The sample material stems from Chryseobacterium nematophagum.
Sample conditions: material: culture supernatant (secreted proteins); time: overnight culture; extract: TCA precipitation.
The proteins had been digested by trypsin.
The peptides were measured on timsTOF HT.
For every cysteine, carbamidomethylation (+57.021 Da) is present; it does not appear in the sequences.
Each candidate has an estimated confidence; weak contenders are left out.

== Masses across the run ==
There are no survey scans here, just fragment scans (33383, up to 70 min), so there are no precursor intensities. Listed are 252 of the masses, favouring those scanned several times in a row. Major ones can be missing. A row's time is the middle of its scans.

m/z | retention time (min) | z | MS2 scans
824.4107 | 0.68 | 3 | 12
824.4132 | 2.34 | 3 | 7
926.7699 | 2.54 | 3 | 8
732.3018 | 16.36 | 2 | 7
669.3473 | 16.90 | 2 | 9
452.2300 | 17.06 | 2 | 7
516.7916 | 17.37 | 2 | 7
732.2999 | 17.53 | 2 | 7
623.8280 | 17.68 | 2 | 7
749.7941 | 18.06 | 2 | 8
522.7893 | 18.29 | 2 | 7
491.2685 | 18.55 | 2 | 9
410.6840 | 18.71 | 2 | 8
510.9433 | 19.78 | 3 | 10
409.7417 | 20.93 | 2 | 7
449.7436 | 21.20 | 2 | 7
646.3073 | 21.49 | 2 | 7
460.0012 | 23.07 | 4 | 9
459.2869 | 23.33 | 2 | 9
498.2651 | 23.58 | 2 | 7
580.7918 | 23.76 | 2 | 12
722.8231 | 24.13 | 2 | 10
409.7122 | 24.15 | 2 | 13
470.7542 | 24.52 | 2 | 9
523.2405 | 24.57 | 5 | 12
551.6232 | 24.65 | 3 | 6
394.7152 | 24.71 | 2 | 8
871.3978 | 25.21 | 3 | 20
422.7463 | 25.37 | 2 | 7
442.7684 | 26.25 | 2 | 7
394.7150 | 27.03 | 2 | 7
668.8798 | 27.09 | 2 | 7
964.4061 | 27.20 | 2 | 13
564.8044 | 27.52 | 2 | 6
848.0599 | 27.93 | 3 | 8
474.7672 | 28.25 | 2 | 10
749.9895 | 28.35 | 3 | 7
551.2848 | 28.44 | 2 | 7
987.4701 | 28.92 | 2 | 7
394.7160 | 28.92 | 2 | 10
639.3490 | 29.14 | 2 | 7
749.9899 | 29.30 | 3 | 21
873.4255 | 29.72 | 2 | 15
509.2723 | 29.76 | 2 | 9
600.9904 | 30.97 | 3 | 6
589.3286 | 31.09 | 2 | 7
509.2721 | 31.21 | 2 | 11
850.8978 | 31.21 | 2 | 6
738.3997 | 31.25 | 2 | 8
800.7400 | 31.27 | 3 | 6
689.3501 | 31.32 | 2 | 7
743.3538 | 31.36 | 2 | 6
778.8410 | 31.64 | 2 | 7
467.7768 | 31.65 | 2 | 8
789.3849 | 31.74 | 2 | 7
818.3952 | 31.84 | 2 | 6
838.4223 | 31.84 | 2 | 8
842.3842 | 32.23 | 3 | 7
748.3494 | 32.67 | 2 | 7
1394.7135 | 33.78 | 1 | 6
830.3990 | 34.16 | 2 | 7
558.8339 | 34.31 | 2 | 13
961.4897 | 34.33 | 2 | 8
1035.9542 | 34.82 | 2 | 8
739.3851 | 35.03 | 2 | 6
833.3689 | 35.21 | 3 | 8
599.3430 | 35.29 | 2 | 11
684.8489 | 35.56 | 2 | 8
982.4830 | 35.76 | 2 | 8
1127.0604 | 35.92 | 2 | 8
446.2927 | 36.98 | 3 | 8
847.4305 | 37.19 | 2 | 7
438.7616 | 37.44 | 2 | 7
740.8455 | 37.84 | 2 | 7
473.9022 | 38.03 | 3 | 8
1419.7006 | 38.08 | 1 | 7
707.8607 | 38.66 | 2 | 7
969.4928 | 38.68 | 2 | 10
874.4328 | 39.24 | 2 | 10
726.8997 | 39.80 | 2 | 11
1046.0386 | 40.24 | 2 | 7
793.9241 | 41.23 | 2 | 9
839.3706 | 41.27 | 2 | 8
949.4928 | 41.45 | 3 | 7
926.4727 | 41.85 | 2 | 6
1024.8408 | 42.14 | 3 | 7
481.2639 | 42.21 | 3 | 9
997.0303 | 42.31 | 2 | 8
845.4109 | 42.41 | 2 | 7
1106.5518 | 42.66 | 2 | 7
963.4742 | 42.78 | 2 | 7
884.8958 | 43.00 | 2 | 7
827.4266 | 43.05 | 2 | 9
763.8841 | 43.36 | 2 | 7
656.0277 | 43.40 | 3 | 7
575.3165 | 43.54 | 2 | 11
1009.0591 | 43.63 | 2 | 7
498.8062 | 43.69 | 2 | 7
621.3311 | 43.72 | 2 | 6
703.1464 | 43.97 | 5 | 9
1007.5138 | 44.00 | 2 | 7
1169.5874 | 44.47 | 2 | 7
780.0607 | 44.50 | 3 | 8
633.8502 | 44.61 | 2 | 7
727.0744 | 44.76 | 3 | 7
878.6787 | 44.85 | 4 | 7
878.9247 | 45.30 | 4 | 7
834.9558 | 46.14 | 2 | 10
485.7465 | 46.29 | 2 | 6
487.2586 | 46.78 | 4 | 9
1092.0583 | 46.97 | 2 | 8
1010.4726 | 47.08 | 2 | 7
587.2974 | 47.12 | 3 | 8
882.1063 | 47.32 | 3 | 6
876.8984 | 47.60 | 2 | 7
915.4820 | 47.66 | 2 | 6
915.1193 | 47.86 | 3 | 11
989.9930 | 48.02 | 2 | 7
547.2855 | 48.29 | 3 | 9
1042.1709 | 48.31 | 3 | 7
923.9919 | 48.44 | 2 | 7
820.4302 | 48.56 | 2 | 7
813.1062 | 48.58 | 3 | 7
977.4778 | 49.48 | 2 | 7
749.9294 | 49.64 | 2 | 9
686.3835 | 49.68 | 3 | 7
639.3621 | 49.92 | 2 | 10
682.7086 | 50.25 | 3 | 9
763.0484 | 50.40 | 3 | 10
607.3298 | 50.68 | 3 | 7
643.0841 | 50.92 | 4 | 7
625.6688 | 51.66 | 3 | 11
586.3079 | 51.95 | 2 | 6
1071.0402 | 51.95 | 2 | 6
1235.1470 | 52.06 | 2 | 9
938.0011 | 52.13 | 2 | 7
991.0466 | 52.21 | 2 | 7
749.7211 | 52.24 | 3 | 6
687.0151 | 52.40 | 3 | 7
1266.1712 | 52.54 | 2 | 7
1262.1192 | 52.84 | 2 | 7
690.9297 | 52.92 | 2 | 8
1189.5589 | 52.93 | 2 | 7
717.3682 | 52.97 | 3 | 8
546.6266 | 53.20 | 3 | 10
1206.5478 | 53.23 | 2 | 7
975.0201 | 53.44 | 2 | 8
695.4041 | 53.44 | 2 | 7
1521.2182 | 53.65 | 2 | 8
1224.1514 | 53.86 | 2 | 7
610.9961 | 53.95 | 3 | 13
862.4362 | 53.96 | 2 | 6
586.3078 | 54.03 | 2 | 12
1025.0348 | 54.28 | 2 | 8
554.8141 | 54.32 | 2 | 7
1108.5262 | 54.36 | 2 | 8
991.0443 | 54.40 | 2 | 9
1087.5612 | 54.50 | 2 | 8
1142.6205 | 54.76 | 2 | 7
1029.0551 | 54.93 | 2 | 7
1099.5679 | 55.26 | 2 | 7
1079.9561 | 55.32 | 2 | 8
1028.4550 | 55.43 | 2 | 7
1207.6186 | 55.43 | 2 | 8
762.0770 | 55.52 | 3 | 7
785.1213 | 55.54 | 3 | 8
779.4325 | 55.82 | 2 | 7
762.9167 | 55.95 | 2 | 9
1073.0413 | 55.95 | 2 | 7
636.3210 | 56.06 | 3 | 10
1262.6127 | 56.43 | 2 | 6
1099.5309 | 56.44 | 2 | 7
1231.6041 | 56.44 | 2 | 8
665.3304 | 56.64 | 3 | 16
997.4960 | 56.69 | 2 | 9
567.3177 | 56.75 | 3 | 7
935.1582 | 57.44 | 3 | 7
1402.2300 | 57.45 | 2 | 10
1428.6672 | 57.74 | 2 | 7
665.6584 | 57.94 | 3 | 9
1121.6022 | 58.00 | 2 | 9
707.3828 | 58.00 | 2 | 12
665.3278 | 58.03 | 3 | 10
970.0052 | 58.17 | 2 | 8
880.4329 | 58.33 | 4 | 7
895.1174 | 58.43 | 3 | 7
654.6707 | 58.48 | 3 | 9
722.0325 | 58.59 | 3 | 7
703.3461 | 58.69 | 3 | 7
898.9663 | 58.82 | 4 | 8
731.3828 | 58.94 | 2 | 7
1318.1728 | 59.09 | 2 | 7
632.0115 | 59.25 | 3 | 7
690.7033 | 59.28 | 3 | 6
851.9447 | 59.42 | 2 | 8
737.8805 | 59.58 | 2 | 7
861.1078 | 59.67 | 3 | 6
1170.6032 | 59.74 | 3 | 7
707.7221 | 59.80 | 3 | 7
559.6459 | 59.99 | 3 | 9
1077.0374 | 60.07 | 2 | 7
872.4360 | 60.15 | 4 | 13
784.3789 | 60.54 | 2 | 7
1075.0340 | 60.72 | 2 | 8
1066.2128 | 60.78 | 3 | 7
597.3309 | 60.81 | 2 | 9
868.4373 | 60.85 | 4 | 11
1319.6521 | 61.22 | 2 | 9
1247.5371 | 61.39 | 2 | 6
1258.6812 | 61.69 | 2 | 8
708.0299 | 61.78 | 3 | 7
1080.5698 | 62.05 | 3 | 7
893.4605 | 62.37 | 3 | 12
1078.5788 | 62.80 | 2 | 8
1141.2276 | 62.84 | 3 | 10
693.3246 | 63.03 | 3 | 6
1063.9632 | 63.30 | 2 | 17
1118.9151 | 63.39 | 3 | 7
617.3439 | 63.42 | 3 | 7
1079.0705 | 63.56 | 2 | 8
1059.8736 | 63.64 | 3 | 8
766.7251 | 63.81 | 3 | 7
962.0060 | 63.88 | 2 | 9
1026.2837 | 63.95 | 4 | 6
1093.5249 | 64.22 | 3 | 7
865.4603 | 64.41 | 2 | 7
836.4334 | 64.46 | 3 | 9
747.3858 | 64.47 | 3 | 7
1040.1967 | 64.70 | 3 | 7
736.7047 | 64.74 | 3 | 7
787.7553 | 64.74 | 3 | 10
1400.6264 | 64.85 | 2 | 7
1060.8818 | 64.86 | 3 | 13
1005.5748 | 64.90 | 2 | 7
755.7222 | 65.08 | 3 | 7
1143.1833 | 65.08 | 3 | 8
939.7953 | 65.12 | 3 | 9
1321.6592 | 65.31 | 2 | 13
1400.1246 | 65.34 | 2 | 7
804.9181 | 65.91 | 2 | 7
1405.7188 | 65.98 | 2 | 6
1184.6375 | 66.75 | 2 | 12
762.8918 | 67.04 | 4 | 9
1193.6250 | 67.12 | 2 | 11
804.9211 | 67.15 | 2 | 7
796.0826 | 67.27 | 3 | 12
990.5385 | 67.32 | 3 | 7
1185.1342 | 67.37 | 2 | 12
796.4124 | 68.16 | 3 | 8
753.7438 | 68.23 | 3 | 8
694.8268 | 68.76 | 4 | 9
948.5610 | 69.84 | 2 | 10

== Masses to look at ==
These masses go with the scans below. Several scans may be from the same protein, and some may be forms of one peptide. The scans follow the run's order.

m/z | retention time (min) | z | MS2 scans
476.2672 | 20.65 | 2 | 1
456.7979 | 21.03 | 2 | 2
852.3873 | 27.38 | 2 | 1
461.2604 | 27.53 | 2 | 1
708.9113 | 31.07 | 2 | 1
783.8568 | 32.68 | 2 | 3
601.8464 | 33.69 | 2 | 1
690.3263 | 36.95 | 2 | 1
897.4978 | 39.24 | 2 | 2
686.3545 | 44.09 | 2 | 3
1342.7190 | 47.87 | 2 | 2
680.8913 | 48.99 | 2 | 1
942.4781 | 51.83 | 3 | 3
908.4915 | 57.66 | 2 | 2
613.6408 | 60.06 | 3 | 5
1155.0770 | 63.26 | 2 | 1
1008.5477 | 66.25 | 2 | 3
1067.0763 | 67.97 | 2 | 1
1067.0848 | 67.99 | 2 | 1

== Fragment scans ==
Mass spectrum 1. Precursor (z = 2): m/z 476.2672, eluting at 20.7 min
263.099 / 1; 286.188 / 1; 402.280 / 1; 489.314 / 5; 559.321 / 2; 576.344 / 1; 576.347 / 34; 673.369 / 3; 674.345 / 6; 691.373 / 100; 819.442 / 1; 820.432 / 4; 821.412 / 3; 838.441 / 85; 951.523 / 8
Ions assigned:
286.188,y2-NH3
402.280,y3
489.314,y4
559.321,y5-NH3
576.347,y5
673.369,y6-H2O
674.345,y6-NH3
691.373,y6
820.432,y7-H2O
821.412,y7-NH3
838.441,y7
951.523,parent
Call: IFDSSVKR (99%)
Source protein: Peptidyl-prolyl cis-trans isomerase (D1631_15770, A0A3M7TJ13)

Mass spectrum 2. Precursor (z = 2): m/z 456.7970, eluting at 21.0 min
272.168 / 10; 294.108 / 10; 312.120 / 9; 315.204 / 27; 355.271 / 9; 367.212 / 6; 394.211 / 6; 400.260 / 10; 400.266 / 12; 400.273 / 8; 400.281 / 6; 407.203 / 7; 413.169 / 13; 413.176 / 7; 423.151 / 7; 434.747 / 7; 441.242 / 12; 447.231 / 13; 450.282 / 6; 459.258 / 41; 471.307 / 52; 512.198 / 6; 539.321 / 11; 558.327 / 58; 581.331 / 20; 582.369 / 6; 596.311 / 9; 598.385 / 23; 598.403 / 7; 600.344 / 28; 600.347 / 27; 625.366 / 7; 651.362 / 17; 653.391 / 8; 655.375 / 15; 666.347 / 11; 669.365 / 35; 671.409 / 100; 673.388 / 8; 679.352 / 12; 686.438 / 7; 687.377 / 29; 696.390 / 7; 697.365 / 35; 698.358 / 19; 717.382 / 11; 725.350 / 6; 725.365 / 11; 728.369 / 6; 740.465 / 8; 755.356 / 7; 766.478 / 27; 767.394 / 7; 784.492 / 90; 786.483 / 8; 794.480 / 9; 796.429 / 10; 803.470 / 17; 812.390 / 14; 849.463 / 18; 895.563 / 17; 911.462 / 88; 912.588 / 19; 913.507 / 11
Ions assigned:
315.204,y3
355.271,b3
441.242,y5-H2O
459.258,y5
558.327,y6
598.385,b6
653.391,y7-H2O
671.409,y7
766.478,b8
784.492,y8
912.588,parent
Call: KLIVGSPAK (99%)
Source protein: Transferase hexapeptide repeat family protein (D1632_04605, A0A3M7LEE9)

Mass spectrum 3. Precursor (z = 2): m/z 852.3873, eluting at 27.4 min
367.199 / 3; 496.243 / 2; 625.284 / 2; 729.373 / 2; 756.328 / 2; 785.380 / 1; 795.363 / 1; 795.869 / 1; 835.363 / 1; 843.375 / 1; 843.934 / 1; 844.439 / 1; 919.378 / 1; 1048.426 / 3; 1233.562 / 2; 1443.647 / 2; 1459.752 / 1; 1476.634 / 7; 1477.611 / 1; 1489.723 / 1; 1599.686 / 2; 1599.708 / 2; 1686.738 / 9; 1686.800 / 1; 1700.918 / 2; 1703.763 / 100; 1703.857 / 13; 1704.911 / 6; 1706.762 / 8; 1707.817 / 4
Ions assigned:
367.199,y3
496.243,y4
625.284,y5
756.328,y6
785.380,b7
795.363,y13++
795.869,y13++ 13C
843.375,parent-H2O++
919.378,y7
1048.426,y8
1233.562,y10
1476.634,y12
1703.763,parent
Call: NLNEGKEYMEEYGK (90%)
Source protein: Peptidyl-prolyl cis-trans isomerase (D1631_15770, A0A3M7TJ13)

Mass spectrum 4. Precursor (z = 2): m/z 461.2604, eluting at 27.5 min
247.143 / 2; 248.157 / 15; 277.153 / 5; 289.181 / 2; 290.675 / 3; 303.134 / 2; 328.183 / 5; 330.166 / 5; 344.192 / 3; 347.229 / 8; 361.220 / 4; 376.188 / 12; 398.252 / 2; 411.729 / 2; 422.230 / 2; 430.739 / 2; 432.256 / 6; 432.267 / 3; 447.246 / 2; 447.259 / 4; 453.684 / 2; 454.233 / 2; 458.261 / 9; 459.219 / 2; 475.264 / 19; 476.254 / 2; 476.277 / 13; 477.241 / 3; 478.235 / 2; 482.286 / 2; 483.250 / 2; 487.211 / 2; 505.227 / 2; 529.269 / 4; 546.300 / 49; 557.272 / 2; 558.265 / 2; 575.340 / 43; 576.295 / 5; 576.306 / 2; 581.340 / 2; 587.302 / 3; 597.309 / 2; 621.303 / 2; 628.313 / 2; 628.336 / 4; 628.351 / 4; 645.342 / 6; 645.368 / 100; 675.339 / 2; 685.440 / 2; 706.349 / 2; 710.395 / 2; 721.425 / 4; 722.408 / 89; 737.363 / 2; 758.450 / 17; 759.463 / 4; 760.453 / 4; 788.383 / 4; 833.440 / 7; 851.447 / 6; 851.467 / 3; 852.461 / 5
Ions assigned:
277.153,b2
344.192,y3-NH3
361.220,y3
432.256,y4
529.269,y5-NH3
546.300,y5
628.336,y6-NH3
645.368,y6
758.450,y7
Call: YLVNASVR (99%)
Source protein: SusC/RagA family TonB-linked outer membrane protein (D1632_13015, A0A3M7L928)

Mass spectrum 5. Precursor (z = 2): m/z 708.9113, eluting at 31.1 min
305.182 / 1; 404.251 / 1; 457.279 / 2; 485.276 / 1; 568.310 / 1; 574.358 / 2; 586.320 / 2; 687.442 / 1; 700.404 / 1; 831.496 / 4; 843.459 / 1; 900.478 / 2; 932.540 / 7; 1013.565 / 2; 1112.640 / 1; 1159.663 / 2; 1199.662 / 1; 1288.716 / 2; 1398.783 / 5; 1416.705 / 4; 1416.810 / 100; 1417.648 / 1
Ions assigned:
305.182,y3
404.251,y4
457.279,a4
485.276,b4
568.310,b5-H2O
574.358,y6
586.320,b5
687.442,y7
831.496,y9
843.459,b8
900.478,b9
932.540,y10
1013.565,b10
1112.640,b11
1159.663,y12
1199.662,b12
1288.716,y13
1416.810,parent
Call: KENITGSIGLVSAK (99%)
Source protein: SusC/RagA family TonB-linked outer membrane protein (D1632_13015, A0A3M7L928)

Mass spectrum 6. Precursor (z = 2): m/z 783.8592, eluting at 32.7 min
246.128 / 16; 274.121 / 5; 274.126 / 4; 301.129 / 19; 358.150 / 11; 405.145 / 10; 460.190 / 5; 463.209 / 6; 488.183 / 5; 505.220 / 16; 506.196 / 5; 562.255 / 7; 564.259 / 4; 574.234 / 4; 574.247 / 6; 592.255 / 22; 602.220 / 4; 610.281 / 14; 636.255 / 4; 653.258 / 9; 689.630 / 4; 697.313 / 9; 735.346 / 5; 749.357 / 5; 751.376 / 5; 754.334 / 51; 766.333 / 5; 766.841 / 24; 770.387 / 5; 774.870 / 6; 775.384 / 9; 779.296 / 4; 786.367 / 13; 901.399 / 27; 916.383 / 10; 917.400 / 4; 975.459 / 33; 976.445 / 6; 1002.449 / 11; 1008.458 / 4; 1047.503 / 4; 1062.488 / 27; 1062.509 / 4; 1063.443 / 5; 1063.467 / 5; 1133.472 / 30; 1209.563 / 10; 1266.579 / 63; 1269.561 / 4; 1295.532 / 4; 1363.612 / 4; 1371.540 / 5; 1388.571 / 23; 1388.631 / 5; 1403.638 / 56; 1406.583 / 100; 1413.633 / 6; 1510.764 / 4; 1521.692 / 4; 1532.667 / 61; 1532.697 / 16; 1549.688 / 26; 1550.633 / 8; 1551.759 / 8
Ions assigned:
301.129,b2
358.150,b3
505.220,b4
564.259,a5
574.247,b5-H2O
592.255,b5
749.357,y6
975.459,y8
1062.488,b9
1209.563,y10
1266.579,y11
1403.638,y12
Call: YHGFSPEIMNTDR (99%)
Source protein: SusC/RagA family TonB-linked outer membrane protein (D1632_13015, A0A3M7L928)

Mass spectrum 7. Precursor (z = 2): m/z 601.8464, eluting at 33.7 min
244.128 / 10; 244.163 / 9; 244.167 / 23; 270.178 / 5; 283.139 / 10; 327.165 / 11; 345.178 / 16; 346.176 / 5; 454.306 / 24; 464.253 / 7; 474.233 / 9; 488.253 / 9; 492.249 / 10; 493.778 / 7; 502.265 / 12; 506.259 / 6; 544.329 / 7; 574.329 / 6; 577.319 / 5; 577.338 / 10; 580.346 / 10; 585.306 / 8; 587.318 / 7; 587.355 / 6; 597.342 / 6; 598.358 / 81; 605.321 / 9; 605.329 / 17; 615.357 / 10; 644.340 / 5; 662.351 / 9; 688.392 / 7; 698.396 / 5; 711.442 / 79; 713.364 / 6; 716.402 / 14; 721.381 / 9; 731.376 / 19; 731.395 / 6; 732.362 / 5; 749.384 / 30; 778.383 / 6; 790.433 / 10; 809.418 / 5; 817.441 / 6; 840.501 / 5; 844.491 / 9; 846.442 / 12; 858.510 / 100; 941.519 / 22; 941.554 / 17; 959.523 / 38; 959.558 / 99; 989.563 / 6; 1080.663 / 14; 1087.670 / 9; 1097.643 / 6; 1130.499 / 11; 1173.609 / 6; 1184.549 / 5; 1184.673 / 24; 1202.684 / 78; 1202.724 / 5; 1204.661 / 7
Ions assigned:
244.128,b2
244.167,y2
327.165,b3-H2O
345.178,b3
454.306,y4
464.253,a4
474.233,b4-H2O
492.249,b4
544.329,y10++
577.338,a5
580.346,y6-H2O
587.318,b5-H2O
598.358,y6
605.329,b5
644.340,b6-H2O
662.351,b6
711.442,y7
731.376,b7-H2O
732.362,b7-NH3
749.384,b7
840.501,y8-H2O
846.442,b8
858.510,y8
941.519,b9-H2O
941.554,y9-H2O
959.523,b9
959.558,y9
1087.670,y10
1202.684,parent
Call: DKTFLGSPIPK (99%)
Source protein: SusC/RagA family TonB-linked outer membrane protein (D1632_13015, A0A3M7L928)

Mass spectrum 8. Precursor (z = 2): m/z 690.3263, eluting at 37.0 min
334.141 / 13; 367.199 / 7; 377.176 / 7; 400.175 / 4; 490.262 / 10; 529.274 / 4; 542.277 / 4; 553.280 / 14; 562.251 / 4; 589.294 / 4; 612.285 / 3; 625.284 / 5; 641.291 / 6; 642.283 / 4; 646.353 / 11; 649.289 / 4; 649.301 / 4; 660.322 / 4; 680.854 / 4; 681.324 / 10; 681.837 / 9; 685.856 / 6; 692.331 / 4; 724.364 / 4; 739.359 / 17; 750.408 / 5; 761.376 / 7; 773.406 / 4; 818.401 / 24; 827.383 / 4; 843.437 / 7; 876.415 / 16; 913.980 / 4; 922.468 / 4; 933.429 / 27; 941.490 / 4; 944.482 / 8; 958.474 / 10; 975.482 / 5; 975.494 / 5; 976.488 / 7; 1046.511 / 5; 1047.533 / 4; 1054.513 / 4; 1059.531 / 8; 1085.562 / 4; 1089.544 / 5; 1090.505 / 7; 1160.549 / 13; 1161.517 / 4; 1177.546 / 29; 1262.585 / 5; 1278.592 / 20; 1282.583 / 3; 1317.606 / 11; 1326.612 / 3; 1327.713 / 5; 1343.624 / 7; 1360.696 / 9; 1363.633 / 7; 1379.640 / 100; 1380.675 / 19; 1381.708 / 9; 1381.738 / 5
Ions assigned:
334.141,b3
377.176,y3
490.262,y4
562.251,b5
646.353,y6
681.324,parent-H2O++
761.376,y7
818.401,y8
933.429,y9
1046.511,y10
1379.640,parent
Call: FADLDGN(+0.98)GVIDSR (99%)
Source protein: SusC/RagA family TonB-linked outer membrane protein (D1632_13015, A0A3M7L928)

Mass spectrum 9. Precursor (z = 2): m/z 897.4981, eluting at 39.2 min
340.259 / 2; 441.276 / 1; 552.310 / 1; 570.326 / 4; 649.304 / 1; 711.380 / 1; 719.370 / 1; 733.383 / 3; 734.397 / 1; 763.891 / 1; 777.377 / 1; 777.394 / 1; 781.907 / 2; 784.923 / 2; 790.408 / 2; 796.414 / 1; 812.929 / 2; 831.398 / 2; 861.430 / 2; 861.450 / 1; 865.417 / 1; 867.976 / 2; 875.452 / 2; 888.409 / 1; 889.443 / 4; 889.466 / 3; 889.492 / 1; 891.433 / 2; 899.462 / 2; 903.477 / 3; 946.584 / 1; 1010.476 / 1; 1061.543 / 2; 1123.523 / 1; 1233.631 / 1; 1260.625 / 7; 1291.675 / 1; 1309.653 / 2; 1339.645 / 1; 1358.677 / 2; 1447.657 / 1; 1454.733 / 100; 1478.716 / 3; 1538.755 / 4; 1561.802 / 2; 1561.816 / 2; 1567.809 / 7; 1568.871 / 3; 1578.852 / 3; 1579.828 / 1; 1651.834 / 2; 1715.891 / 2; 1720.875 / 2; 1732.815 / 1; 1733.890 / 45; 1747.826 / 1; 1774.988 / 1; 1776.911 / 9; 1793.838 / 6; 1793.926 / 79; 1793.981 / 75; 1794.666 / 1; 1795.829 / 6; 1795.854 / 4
Ions assigned:
340.259,b3
719.370,y6
1010.476,y9
1260.625,y11
1339.645,y12-H2O
1454.733,y13
1567.809,y14
1793.981,parent
Call: LIIPPHLAYGEQEVSK (90%)
Source protein: Peptidyl-prolyl cis-trans isomerase (D1631_15770, A0A3M7TJ13)

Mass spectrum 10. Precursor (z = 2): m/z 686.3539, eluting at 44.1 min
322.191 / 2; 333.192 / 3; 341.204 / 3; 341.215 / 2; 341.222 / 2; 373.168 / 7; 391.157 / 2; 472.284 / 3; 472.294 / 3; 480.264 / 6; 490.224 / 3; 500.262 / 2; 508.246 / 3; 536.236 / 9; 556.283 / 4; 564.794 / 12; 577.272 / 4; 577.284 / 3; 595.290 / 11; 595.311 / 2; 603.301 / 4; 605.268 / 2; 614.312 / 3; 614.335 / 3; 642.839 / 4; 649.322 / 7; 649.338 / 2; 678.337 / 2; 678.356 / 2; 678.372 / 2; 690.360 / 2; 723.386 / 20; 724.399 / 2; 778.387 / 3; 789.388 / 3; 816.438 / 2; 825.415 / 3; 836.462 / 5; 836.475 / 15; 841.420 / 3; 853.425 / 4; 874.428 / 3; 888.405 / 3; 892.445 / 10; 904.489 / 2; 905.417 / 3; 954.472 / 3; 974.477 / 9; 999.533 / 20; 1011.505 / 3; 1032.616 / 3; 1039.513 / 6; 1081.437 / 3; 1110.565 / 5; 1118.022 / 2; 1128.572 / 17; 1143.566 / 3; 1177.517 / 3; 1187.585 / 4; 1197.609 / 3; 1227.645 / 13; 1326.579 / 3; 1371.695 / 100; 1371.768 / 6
Ions assigned:
333.192,y2
373.168,b4
480.264,y3
500.262,y7++
536.236,b5
556.283,y8-NH3++
564.794,y8++
577.272,y4-H2O
595.290,y4
614.335,y9++
642.839,y10++
649.322,b6
723.386,y5
836.462,y6
874.428,b8-H2O
892.445,b8
999.533,y7
1039.513,b9
1110.565,y8-H2O
1128.572,y8
1227.645,y9
1371.695,parent
Call: SGVEYLKDFWK (99%)
Source protein: D-alanyl-D-alanine carboxypeptidase/D-alanyl-D-alanine-endopeptidase (dacB, A0A3M7LA87)

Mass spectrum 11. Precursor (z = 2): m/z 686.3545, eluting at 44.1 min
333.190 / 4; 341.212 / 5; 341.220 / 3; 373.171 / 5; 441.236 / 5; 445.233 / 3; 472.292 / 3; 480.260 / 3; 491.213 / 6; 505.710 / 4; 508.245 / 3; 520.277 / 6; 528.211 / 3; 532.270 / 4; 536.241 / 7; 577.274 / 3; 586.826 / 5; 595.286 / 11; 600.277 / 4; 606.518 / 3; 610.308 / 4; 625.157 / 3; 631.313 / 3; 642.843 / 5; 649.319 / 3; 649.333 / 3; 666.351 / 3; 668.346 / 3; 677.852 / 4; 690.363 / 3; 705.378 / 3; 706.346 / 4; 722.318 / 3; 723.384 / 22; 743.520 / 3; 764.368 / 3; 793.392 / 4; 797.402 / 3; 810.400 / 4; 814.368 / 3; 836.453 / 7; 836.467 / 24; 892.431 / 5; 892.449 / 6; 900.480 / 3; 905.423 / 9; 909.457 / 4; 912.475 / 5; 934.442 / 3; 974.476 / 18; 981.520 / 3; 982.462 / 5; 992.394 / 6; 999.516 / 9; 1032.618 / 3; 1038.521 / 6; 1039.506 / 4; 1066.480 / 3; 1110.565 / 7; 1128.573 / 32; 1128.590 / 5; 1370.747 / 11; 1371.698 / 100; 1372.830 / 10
The same precursor as scan 10 and at about the same time. The peaks in common include that scan's y2, y3, y4, y5, y6, y7, y8 and y10++.
Ions assigned:
333.190,y2
373.171,b4
480.260,y3
520.277,internal YLKD
536.241,b5
577.274,y4-H2O
595.286,y4
631.313,b6-H2O
642.843,y10++
649.319,b6
705.378,y5-H2O
706.346,y5-NH3
723.384,y5
836.467,y6
892.449,b8
981.520,y7-H2O
999.516,y7
1039.506,b9
1110.565,y8-H2O
1128.573,y8
1371.698,parent
Call: SGVEYLKDFWK (99%)
Source protein: D-alanyl-D-alanine carboxypeptidase/D-alanyl-D-alanine-endopeptidase (dacB, A0A3M7LA87)

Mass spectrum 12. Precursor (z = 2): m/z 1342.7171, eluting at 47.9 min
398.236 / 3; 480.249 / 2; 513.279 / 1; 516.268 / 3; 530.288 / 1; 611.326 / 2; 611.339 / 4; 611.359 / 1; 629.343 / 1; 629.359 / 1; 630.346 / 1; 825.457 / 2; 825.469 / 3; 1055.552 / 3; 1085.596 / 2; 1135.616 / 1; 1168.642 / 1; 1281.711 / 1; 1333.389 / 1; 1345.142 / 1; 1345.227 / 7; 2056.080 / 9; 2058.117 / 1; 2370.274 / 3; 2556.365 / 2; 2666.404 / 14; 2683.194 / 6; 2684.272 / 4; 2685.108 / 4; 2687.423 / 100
Ions assigned:
398.236,y4
516.268,b5
611.339,b6-H2O
629.343,b6
825.457,y9
1055.552,y11
1135.616,y22++
1168.642,y12
1281.711,y13
2056.080,y20
Call: ESVVTLPSGLQYEIITEGNGAKPGPK (90%)
Source protein: Peptidyl-prolyl cis-trans isomerase (D1631_15770, A0A3M7TJ13)

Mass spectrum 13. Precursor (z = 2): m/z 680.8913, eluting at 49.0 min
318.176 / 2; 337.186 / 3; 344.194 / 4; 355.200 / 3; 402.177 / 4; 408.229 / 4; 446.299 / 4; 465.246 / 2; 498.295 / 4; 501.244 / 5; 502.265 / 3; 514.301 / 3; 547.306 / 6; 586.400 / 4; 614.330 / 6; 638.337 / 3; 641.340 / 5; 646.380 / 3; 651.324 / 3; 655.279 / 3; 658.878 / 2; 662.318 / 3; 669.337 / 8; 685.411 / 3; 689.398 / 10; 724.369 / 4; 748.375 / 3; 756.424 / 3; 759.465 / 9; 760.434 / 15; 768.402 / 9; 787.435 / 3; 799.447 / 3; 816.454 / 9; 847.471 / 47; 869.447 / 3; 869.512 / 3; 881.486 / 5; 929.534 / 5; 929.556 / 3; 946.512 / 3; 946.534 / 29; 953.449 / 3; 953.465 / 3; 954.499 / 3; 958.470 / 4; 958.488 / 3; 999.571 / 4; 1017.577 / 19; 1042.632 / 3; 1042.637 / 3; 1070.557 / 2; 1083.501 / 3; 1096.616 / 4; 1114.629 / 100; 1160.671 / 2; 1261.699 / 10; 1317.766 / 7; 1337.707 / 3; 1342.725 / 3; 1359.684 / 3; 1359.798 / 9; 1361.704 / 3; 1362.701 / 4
Ions assigned:
344.194,b3
355.200,internal PAVS
402.177,internal SAGW
446.299,y4
514.301,b5
689.398,y6
760.434,y7
847.471,y8
946.534,y9
999.571,y10-H2O
1017.577,y10
1096.616,y11-H2O
1114.629,y11
1261.699,y12
Call: VFPAVSAGWVISK (99%)
Source protein: SusC/RagA family TonB-linked outer membrane protein (D1632_13015, A0A3M7L928)

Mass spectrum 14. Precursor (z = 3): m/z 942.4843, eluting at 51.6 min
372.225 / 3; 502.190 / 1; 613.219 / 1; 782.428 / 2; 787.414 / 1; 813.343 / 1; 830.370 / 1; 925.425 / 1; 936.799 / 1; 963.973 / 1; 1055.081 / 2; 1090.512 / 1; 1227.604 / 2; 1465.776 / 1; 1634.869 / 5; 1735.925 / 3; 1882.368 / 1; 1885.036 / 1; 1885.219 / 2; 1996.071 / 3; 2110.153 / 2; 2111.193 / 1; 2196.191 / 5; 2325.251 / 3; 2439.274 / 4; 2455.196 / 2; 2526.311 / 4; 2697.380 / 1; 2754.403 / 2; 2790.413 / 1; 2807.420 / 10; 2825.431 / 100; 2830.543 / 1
Ions assigned:
372.225,y4
502.190,b6
613.219,b7-NH3
782.428,y16++
787.414,y8
813.343,b9-NH3
830.370,b9
936.799,parent-NH3+++
1055.081,y21++
1090.512,b11
1227.604,b25++
1634.869,y17
1735.925,y18
1996.071,y20
2196.191,y22
2439.274,y24
2526.311,y25
2697.380,y27
2754.403,y28
2825.431,parent
Call: AGGNSDQSLIFTAPHSGTALINGMLPAGK (90%)
Source protein: D-alanyl-D-alanine carboxypeptidase/D-alanyl-D-alanine-endopeptidase (dacB, A0A3M7LA87)

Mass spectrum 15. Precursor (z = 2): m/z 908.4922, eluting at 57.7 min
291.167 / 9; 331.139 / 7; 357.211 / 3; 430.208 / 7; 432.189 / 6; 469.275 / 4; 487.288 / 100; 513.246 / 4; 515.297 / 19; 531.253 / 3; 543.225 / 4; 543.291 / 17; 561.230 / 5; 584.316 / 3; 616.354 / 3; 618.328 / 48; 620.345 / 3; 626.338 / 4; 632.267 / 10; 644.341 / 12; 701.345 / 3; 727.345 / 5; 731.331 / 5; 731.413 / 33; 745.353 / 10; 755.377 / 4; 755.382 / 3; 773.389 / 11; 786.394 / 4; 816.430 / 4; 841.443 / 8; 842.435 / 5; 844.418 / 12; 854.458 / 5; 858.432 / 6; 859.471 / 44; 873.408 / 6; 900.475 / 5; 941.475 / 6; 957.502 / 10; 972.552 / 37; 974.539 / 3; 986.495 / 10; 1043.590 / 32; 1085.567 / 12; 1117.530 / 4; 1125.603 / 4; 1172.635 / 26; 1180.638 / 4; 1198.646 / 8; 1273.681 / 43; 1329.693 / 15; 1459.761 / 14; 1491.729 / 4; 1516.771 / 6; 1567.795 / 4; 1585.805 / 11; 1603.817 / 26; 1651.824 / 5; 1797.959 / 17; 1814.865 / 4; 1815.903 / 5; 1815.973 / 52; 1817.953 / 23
Ions assigned:
291.167,y3
331.139,internal SGW
357.211,b4
432.189,internal SGWT
469.275,y5-H2O
487.288,y5
515.297,a5
543.291,b5
618.328,y6
626.338,b6-H2O
644.341,b6
731.413,y7
755.377,b7-H2O
773.389,b7
816.430,a8
842.435,y8-NH3
844.418,b8
859.471,y8
957.502,b9
972.552,y9
1043.590,y10
1085.567,b10
1172.635,y11
1180.638,b11-H2O
1198.646,b11
1273.681,y12
1329.693,b12
1459.761,y13
1516.771,y14
1585.805,y15-H2O
1603.817,y15
1815.973,parent
Call: VISGWTEALQLMPVGSK (99%)
Source protein: Peptidyl-prolyl cis-trans isomerase (D1631_15770, A0A3M7TJ13)

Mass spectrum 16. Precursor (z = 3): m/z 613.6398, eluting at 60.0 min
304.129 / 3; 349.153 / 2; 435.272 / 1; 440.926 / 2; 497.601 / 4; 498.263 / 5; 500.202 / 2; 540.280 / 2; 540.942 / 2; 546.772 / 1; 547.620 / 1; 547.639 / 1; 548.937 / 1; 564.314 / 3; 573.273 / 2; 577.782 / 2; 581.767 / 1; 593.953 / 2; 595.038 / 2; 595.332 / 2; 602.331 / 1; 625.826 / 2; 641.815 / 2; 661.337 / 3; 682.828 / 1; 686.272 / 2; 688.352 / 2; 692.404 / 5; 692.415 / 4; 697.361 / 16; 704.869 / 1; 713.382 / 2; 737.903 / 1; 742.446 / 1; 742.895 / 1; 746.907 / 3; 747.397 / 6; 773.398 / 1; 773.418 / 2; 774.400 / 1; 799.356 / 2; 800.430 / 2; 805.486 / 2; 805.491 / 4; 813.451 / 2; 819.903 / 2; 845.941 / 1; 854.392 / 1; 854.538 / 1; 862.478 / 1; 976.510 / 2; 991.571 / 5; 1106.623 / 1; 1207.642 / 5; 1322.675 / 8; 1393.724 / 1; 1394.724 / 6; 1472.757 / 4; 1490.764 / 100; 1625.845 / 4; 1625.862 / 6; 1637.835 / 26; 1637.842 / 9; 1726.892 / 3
Ions assigned:
349.153,b3
435.272,y3
500.202,internal PADTD
564.314,y4
688.352,y11-H2O++
692.404,y5
697.361,y11++
805.491,y6
991.571,y7
1207.642,y9
1322.675,y10
1393.724,y11
1472.757,y12-H2O
1490.764,y12
1637.835,y13
Call: SNFPADTDWLKEIFR (99%)
Source protein: SusC/RagA family TonB-linked outer membrane protein (D1632_13015, A0A3M7L928)

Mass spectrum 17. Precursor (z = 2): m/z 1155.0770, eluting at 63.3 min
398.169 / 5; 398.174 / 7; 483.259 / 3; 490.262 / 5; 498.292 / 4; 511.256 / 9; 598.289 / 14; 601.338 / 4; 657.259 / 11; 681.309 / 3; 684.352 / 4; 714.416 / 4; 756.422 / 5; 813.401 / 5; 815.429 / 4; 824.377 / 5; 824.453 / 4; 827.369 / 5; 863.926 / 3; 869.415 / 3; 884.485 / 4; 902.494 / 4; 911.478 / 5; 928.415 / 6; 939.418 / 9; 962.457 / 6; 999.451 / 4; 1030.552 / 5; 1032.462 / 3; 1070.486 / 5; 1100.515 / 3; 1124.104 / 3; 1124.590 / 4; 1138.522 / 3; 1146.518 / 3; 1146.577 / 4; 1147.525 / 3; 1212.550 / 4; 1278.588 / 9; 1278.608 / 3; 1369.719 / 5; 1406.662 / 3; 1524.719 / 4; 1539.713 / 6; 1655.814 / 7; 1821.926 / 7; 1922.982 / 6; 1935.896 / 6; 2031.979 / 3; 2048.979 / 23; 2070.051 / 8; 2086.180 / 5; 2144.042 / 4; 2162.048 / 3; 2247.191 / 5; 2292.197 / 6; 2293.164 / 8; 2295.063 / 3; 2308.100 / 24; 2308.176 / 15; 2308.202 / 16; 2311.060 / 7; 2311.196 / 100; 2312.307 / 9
Ions assigned: none
Call: unidentified
Seems to contain ions of: YYAISPEDPEIQSTINNLLQ (2+, m/z 1154.58): b3 398.169, b4 511.256, b5 598.289, y6 714.416, b7 824.377, y8 902.494, y9 1030.552, b11 1278.588, b17 1935.896, b18 2048.979

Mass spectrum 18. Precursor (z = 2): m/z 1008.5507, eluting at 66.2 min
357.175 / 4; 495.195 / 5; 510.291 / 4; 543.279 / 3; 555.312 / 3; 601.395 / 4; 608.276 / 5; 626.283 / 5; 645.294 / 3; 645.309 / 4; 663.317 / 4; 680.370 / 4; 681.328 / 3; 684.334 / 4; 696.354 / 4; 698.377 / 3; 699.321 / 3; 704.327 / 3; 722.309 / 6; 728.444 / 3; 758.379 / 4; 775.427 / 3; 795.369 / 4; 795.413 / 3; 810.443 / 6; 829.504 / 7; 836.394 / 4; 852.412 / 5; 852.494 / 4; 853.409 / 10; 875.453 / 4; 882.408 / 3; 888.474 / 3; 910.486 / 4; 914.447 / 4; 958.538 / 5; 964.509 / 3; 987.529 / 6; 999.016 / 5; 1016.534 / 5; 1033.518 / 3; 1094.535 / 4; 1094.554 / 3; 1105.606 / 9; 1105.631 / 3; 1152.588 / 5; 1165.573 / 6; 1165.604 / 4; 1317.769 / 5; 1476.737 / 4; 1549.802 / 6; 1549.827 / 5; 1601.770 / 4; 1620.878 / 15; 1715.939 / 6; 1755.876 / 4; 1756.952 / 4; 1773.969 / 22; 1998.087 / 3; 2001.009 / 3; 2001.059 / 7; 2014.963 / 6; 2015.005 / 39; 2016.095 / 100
Ions assigned:
601.395,y5
681.328,b7-H2O
699.321,b7
810.443,y14++
829.504,y7
958.538,y8
1105.606,y9
1317.769,y11
1756.952,y16-NH3
1773.969,y16
2016.095,parent
Call: EIGPNSTLVFEVELLDIK (90%)
Source protein: Peptidyl-prolyl cis-trans isomerase (D1631_15770, A0A3M7TJ13)

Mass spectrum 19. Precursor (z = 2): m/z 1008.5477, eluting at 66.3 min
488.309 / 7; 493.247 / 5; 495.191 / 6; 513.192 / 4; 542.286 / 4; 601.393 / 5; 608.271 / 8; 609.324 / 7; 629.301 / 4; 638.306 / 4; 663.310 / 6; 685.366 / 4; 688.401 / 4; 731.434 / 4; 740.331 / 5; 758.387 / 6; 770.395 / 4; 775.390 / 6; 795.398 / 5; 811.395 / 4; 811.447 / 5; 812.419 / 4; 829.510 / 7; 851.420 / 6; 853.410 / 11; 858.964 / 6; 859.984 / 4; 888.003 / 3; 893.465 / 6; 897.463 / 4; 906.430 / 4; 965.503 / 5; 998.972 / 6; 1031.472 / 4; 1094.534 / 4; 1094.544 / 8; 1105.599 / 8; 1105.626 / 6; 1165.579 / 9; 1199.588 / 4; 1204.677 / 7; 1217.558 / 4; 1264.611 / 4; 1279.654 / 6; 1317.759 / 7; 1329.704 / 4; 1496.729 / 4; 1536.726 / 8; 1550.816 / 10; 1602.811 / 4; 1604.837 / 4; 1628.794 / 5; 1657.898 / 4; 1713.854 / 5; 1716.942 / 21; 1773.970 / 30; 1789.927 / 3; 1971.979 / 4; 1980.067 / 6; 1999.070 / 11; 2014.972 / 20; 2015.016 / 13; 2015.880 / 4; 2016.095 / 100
Same precursor as scan 18 and at about the same time. Shared peaks include scan 18's y5, y7, y9, y11 and y16.
Ions assigned:
488.309,y4
493.247,b5-H2O
601.393,y5
795.398,b8-NH3
812.419,b8
829.510,y7
858.964,y15++
893.465,b9-H2O
1105.626,y9
1204.677,y10
1317.759,y11
1716.942,y15
1773.970,y16
2016.095,parent
Call: EIGPNSTLVFEVELLDIK (90%)
Source protein: Peptidyl-prolyl cis-trans isomerase (D1631_15770, A0A3M7TJ13)

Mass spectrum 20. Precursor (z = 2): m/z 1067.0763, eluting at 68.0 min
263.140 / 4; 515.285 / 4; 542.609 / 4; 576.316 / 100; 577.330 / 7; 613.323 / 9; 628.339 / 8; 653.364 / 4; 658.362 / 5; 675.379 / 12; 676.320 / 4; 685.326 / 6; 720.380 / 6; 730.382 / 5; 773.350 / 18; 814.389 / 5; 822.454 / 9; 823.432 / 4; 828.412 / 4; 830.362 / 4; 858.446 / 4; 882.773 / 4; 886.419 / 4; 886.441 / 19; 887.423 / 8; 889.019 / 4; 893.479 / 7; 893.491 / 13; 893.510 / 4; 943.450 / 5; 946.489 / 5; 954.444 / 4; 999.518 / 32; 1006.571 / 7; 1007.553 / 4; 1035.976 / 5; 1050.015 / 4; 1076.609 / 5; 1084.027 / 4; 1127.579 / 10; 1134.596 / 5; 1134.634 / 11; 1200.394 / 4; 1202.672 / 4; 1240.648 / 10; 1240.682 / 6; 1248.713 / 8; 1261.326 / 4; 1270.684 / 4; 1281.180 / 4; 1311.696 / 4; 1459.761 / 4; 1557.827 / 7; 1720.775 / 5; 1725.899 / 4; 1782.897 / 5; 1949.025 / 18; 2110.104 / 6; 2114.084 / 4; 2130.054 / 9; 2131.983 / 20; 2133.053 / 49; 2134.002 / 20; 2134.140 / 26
Ions assigned:
576.316,y5
613.323,b6
658.362,y6-NH3
675.379,y6
773.350,b7
822.454,y7
886.441,b8
893.491,y8
999.518,b9
1006.571,y9
1127.579,b11
1134.634,y11
1240.648,b12
1311.696,b13
1557.827,b15
1949.025,y18
Call: AIIGEECIIGALAFVPANFK (99%)
Source protein: Transferase hexapeptide repeat family protein (D1632_04605, A0A3M7LEE9)

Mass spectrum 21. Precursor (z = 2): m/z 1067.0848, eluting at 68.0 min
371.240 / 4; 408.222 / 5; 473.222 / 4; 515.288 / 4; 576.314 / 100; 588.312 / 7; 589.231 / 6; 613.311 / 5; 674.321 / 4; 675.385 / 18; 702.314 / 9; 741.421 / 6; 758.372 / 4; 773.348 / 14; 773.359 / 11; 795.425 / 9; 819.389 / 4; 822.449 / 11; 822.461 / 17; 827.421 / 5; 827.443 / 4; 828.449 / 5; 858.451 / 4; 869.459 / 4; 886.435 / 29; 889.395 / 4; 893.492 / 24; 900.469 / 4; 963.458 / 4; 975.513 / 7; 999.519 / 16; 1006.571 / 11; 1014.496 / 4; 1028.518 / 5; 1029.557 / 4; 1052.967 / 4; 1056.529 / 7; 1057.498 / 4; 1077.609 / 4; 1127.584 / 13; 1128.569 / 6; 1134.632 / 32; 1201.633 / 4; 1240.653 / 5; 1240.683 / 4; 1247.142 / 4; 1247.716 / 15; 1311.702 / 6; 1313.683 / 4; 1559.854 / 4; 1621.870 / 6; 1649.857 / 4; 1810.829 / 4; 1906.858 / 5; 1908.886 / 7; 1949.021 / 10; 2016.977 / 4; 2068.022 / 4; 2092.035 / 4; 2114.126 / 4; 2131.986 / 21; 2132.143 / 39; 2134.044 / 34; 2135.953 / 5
The same precursor as scan 20 and at about the same time. Shared peaks include that scan's b13, y5, y6, y7, y8, y9, y11 and y18.
Ions assigned:
408.222,y3
576.314,y5
613.311,b6
675.385,y6
773.348,b7
822.449,y7
886.435,b8
893.492,y8
999.519,b9
1006.571,y9
1056.529,b10
1077.609,y10
1127.584,b11
1134.632,y11
1240.653,b12
1247.716,y12
1311.702,b13
1649.857,y15
1949.021,y18
Call: AIIGEECIIGALAFVPANFK (99%)
Source protein: Transferase hexapeptide repeat family protein (D1632_04605, A0A3M7LEE9)

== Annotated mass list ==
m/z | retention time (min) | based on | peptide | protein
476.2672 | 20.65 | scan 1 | IFDSSVKR | Peptidyl-prolyl cis-trans isomerase (A0A3M7TJ13)
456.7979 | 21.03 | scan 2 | KLIVGSPAK | Transferase hexapeptide repeat family protein (A0A3M7LEE9)
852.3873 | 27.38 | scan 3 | NLNEGKEYMEEYGK | Peptidyl-prolyl cis-trans isomerase (A0A3M7TJ13)
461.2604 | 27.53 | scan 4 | YLVNASVR | SusC/RagA family TonB-linked outer membrane protein (A0A3M7L928)
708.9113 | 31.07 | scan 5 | KENITGSIGLVSAK | SusC/RagA family TonB-linked outer membrane protein (A0A3M7L928)
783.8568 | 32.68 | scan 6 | YHGFSPEIMNTDR | SusC/RagA family TonB-linked outer membrane protein (A0A3M7L928)
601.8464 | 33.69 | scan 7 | DKTFLGSPIPK | SusC/RagA family TonB-linked outer membrane protein (A0A3M7L928)
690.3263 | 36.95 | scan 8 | FADLDGN(+0.98)GVIDSR | SusC/RagA family TonB-linked outer membrane protein (A0A3M7L928)
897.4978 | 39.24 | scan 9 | LIIPPHLAYGEQEVSK | Peptidyl-prolyl cis-trans isomerase (A0A3M7TJ13)
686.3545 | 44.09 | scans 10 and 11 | SGVEYLKDFWK | dacB
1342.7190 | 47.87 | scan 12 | ESVVTLPSGLQYEIITEGNGAKPGPK | Peptidyl-prolyl cis-trans isomerase (A0A3M7TJ13)
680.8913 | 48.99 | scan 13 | VFPAVSAGWVISK | SusC/RagA family TonB-linked outer membrane protein (A0A3M7L928)
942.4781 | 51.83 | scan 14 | AGGNSDQSLIFTAPHSGTALINGMLPAGK | dacB
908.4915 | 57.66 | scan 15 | VISGWTEALQLMPVGSK | Peptidyl-prolyl cis-trans isomerase (A0A3M7TJ13)
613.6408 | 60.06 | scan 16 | SNFPADTDWLKEIFR | SusC/RagA family TonB-linked outer membrane protein (A0A3M7L928)
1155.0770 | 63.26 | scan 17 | not assigned | -
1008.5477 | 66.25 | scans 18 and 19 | EIGPNSTLVFEVELLDIK | Peptidyl-prolyl cis-trans isomerase (A0A3M7TJ13)
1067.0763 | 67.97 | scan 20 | AIIGEECIIGALAFVPANFK | Transferase hexapeptide repeat family protein (A0A3M7LEE9)
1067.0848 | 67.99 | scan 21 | AIIGEECIIGALAFVPANFK | Transferase hexapeptide repeat family protein (A0A3M7LEE9)

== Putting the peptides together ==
- Scans 1, 3, 9, 12, 15, 18 and 19: 6 peptides of Peptidyl-prolyl cis-trans isomerase (D1631_15770, A0A3M7TJ13). These scans cover residues 18-31, 33-58, 74-81, 92-108 and 111-144 of its 144 residues.
- Scans 2, 20 and 21: 2 peptides of Transferase hexapeptide repeat family protein (D1632_04605, A0A3M7LEE9). These scans cover residues 107-126 and 131-139 of its 197 residues.
- Scans 4, 5, 6, 7, 8, 13 and 16: 7 peptides of SusC/RagA family TonB-linked outer membrane protein (D1632_13015, A0A3M7L928). These scans cover residues 50-63, 214-228, 507-514, 529-541, 760-783 and 905-917 of its 941 residues.
- Scans 10, 11 and 14: 2 peptides of D-alanyl-D-alanine carboxypeptidase/D-alanyl-D-alanine-endopeptidase (dacB, A0A3M7LA87). These scans cover residues 215-243 and 342-352 of its 457 residues.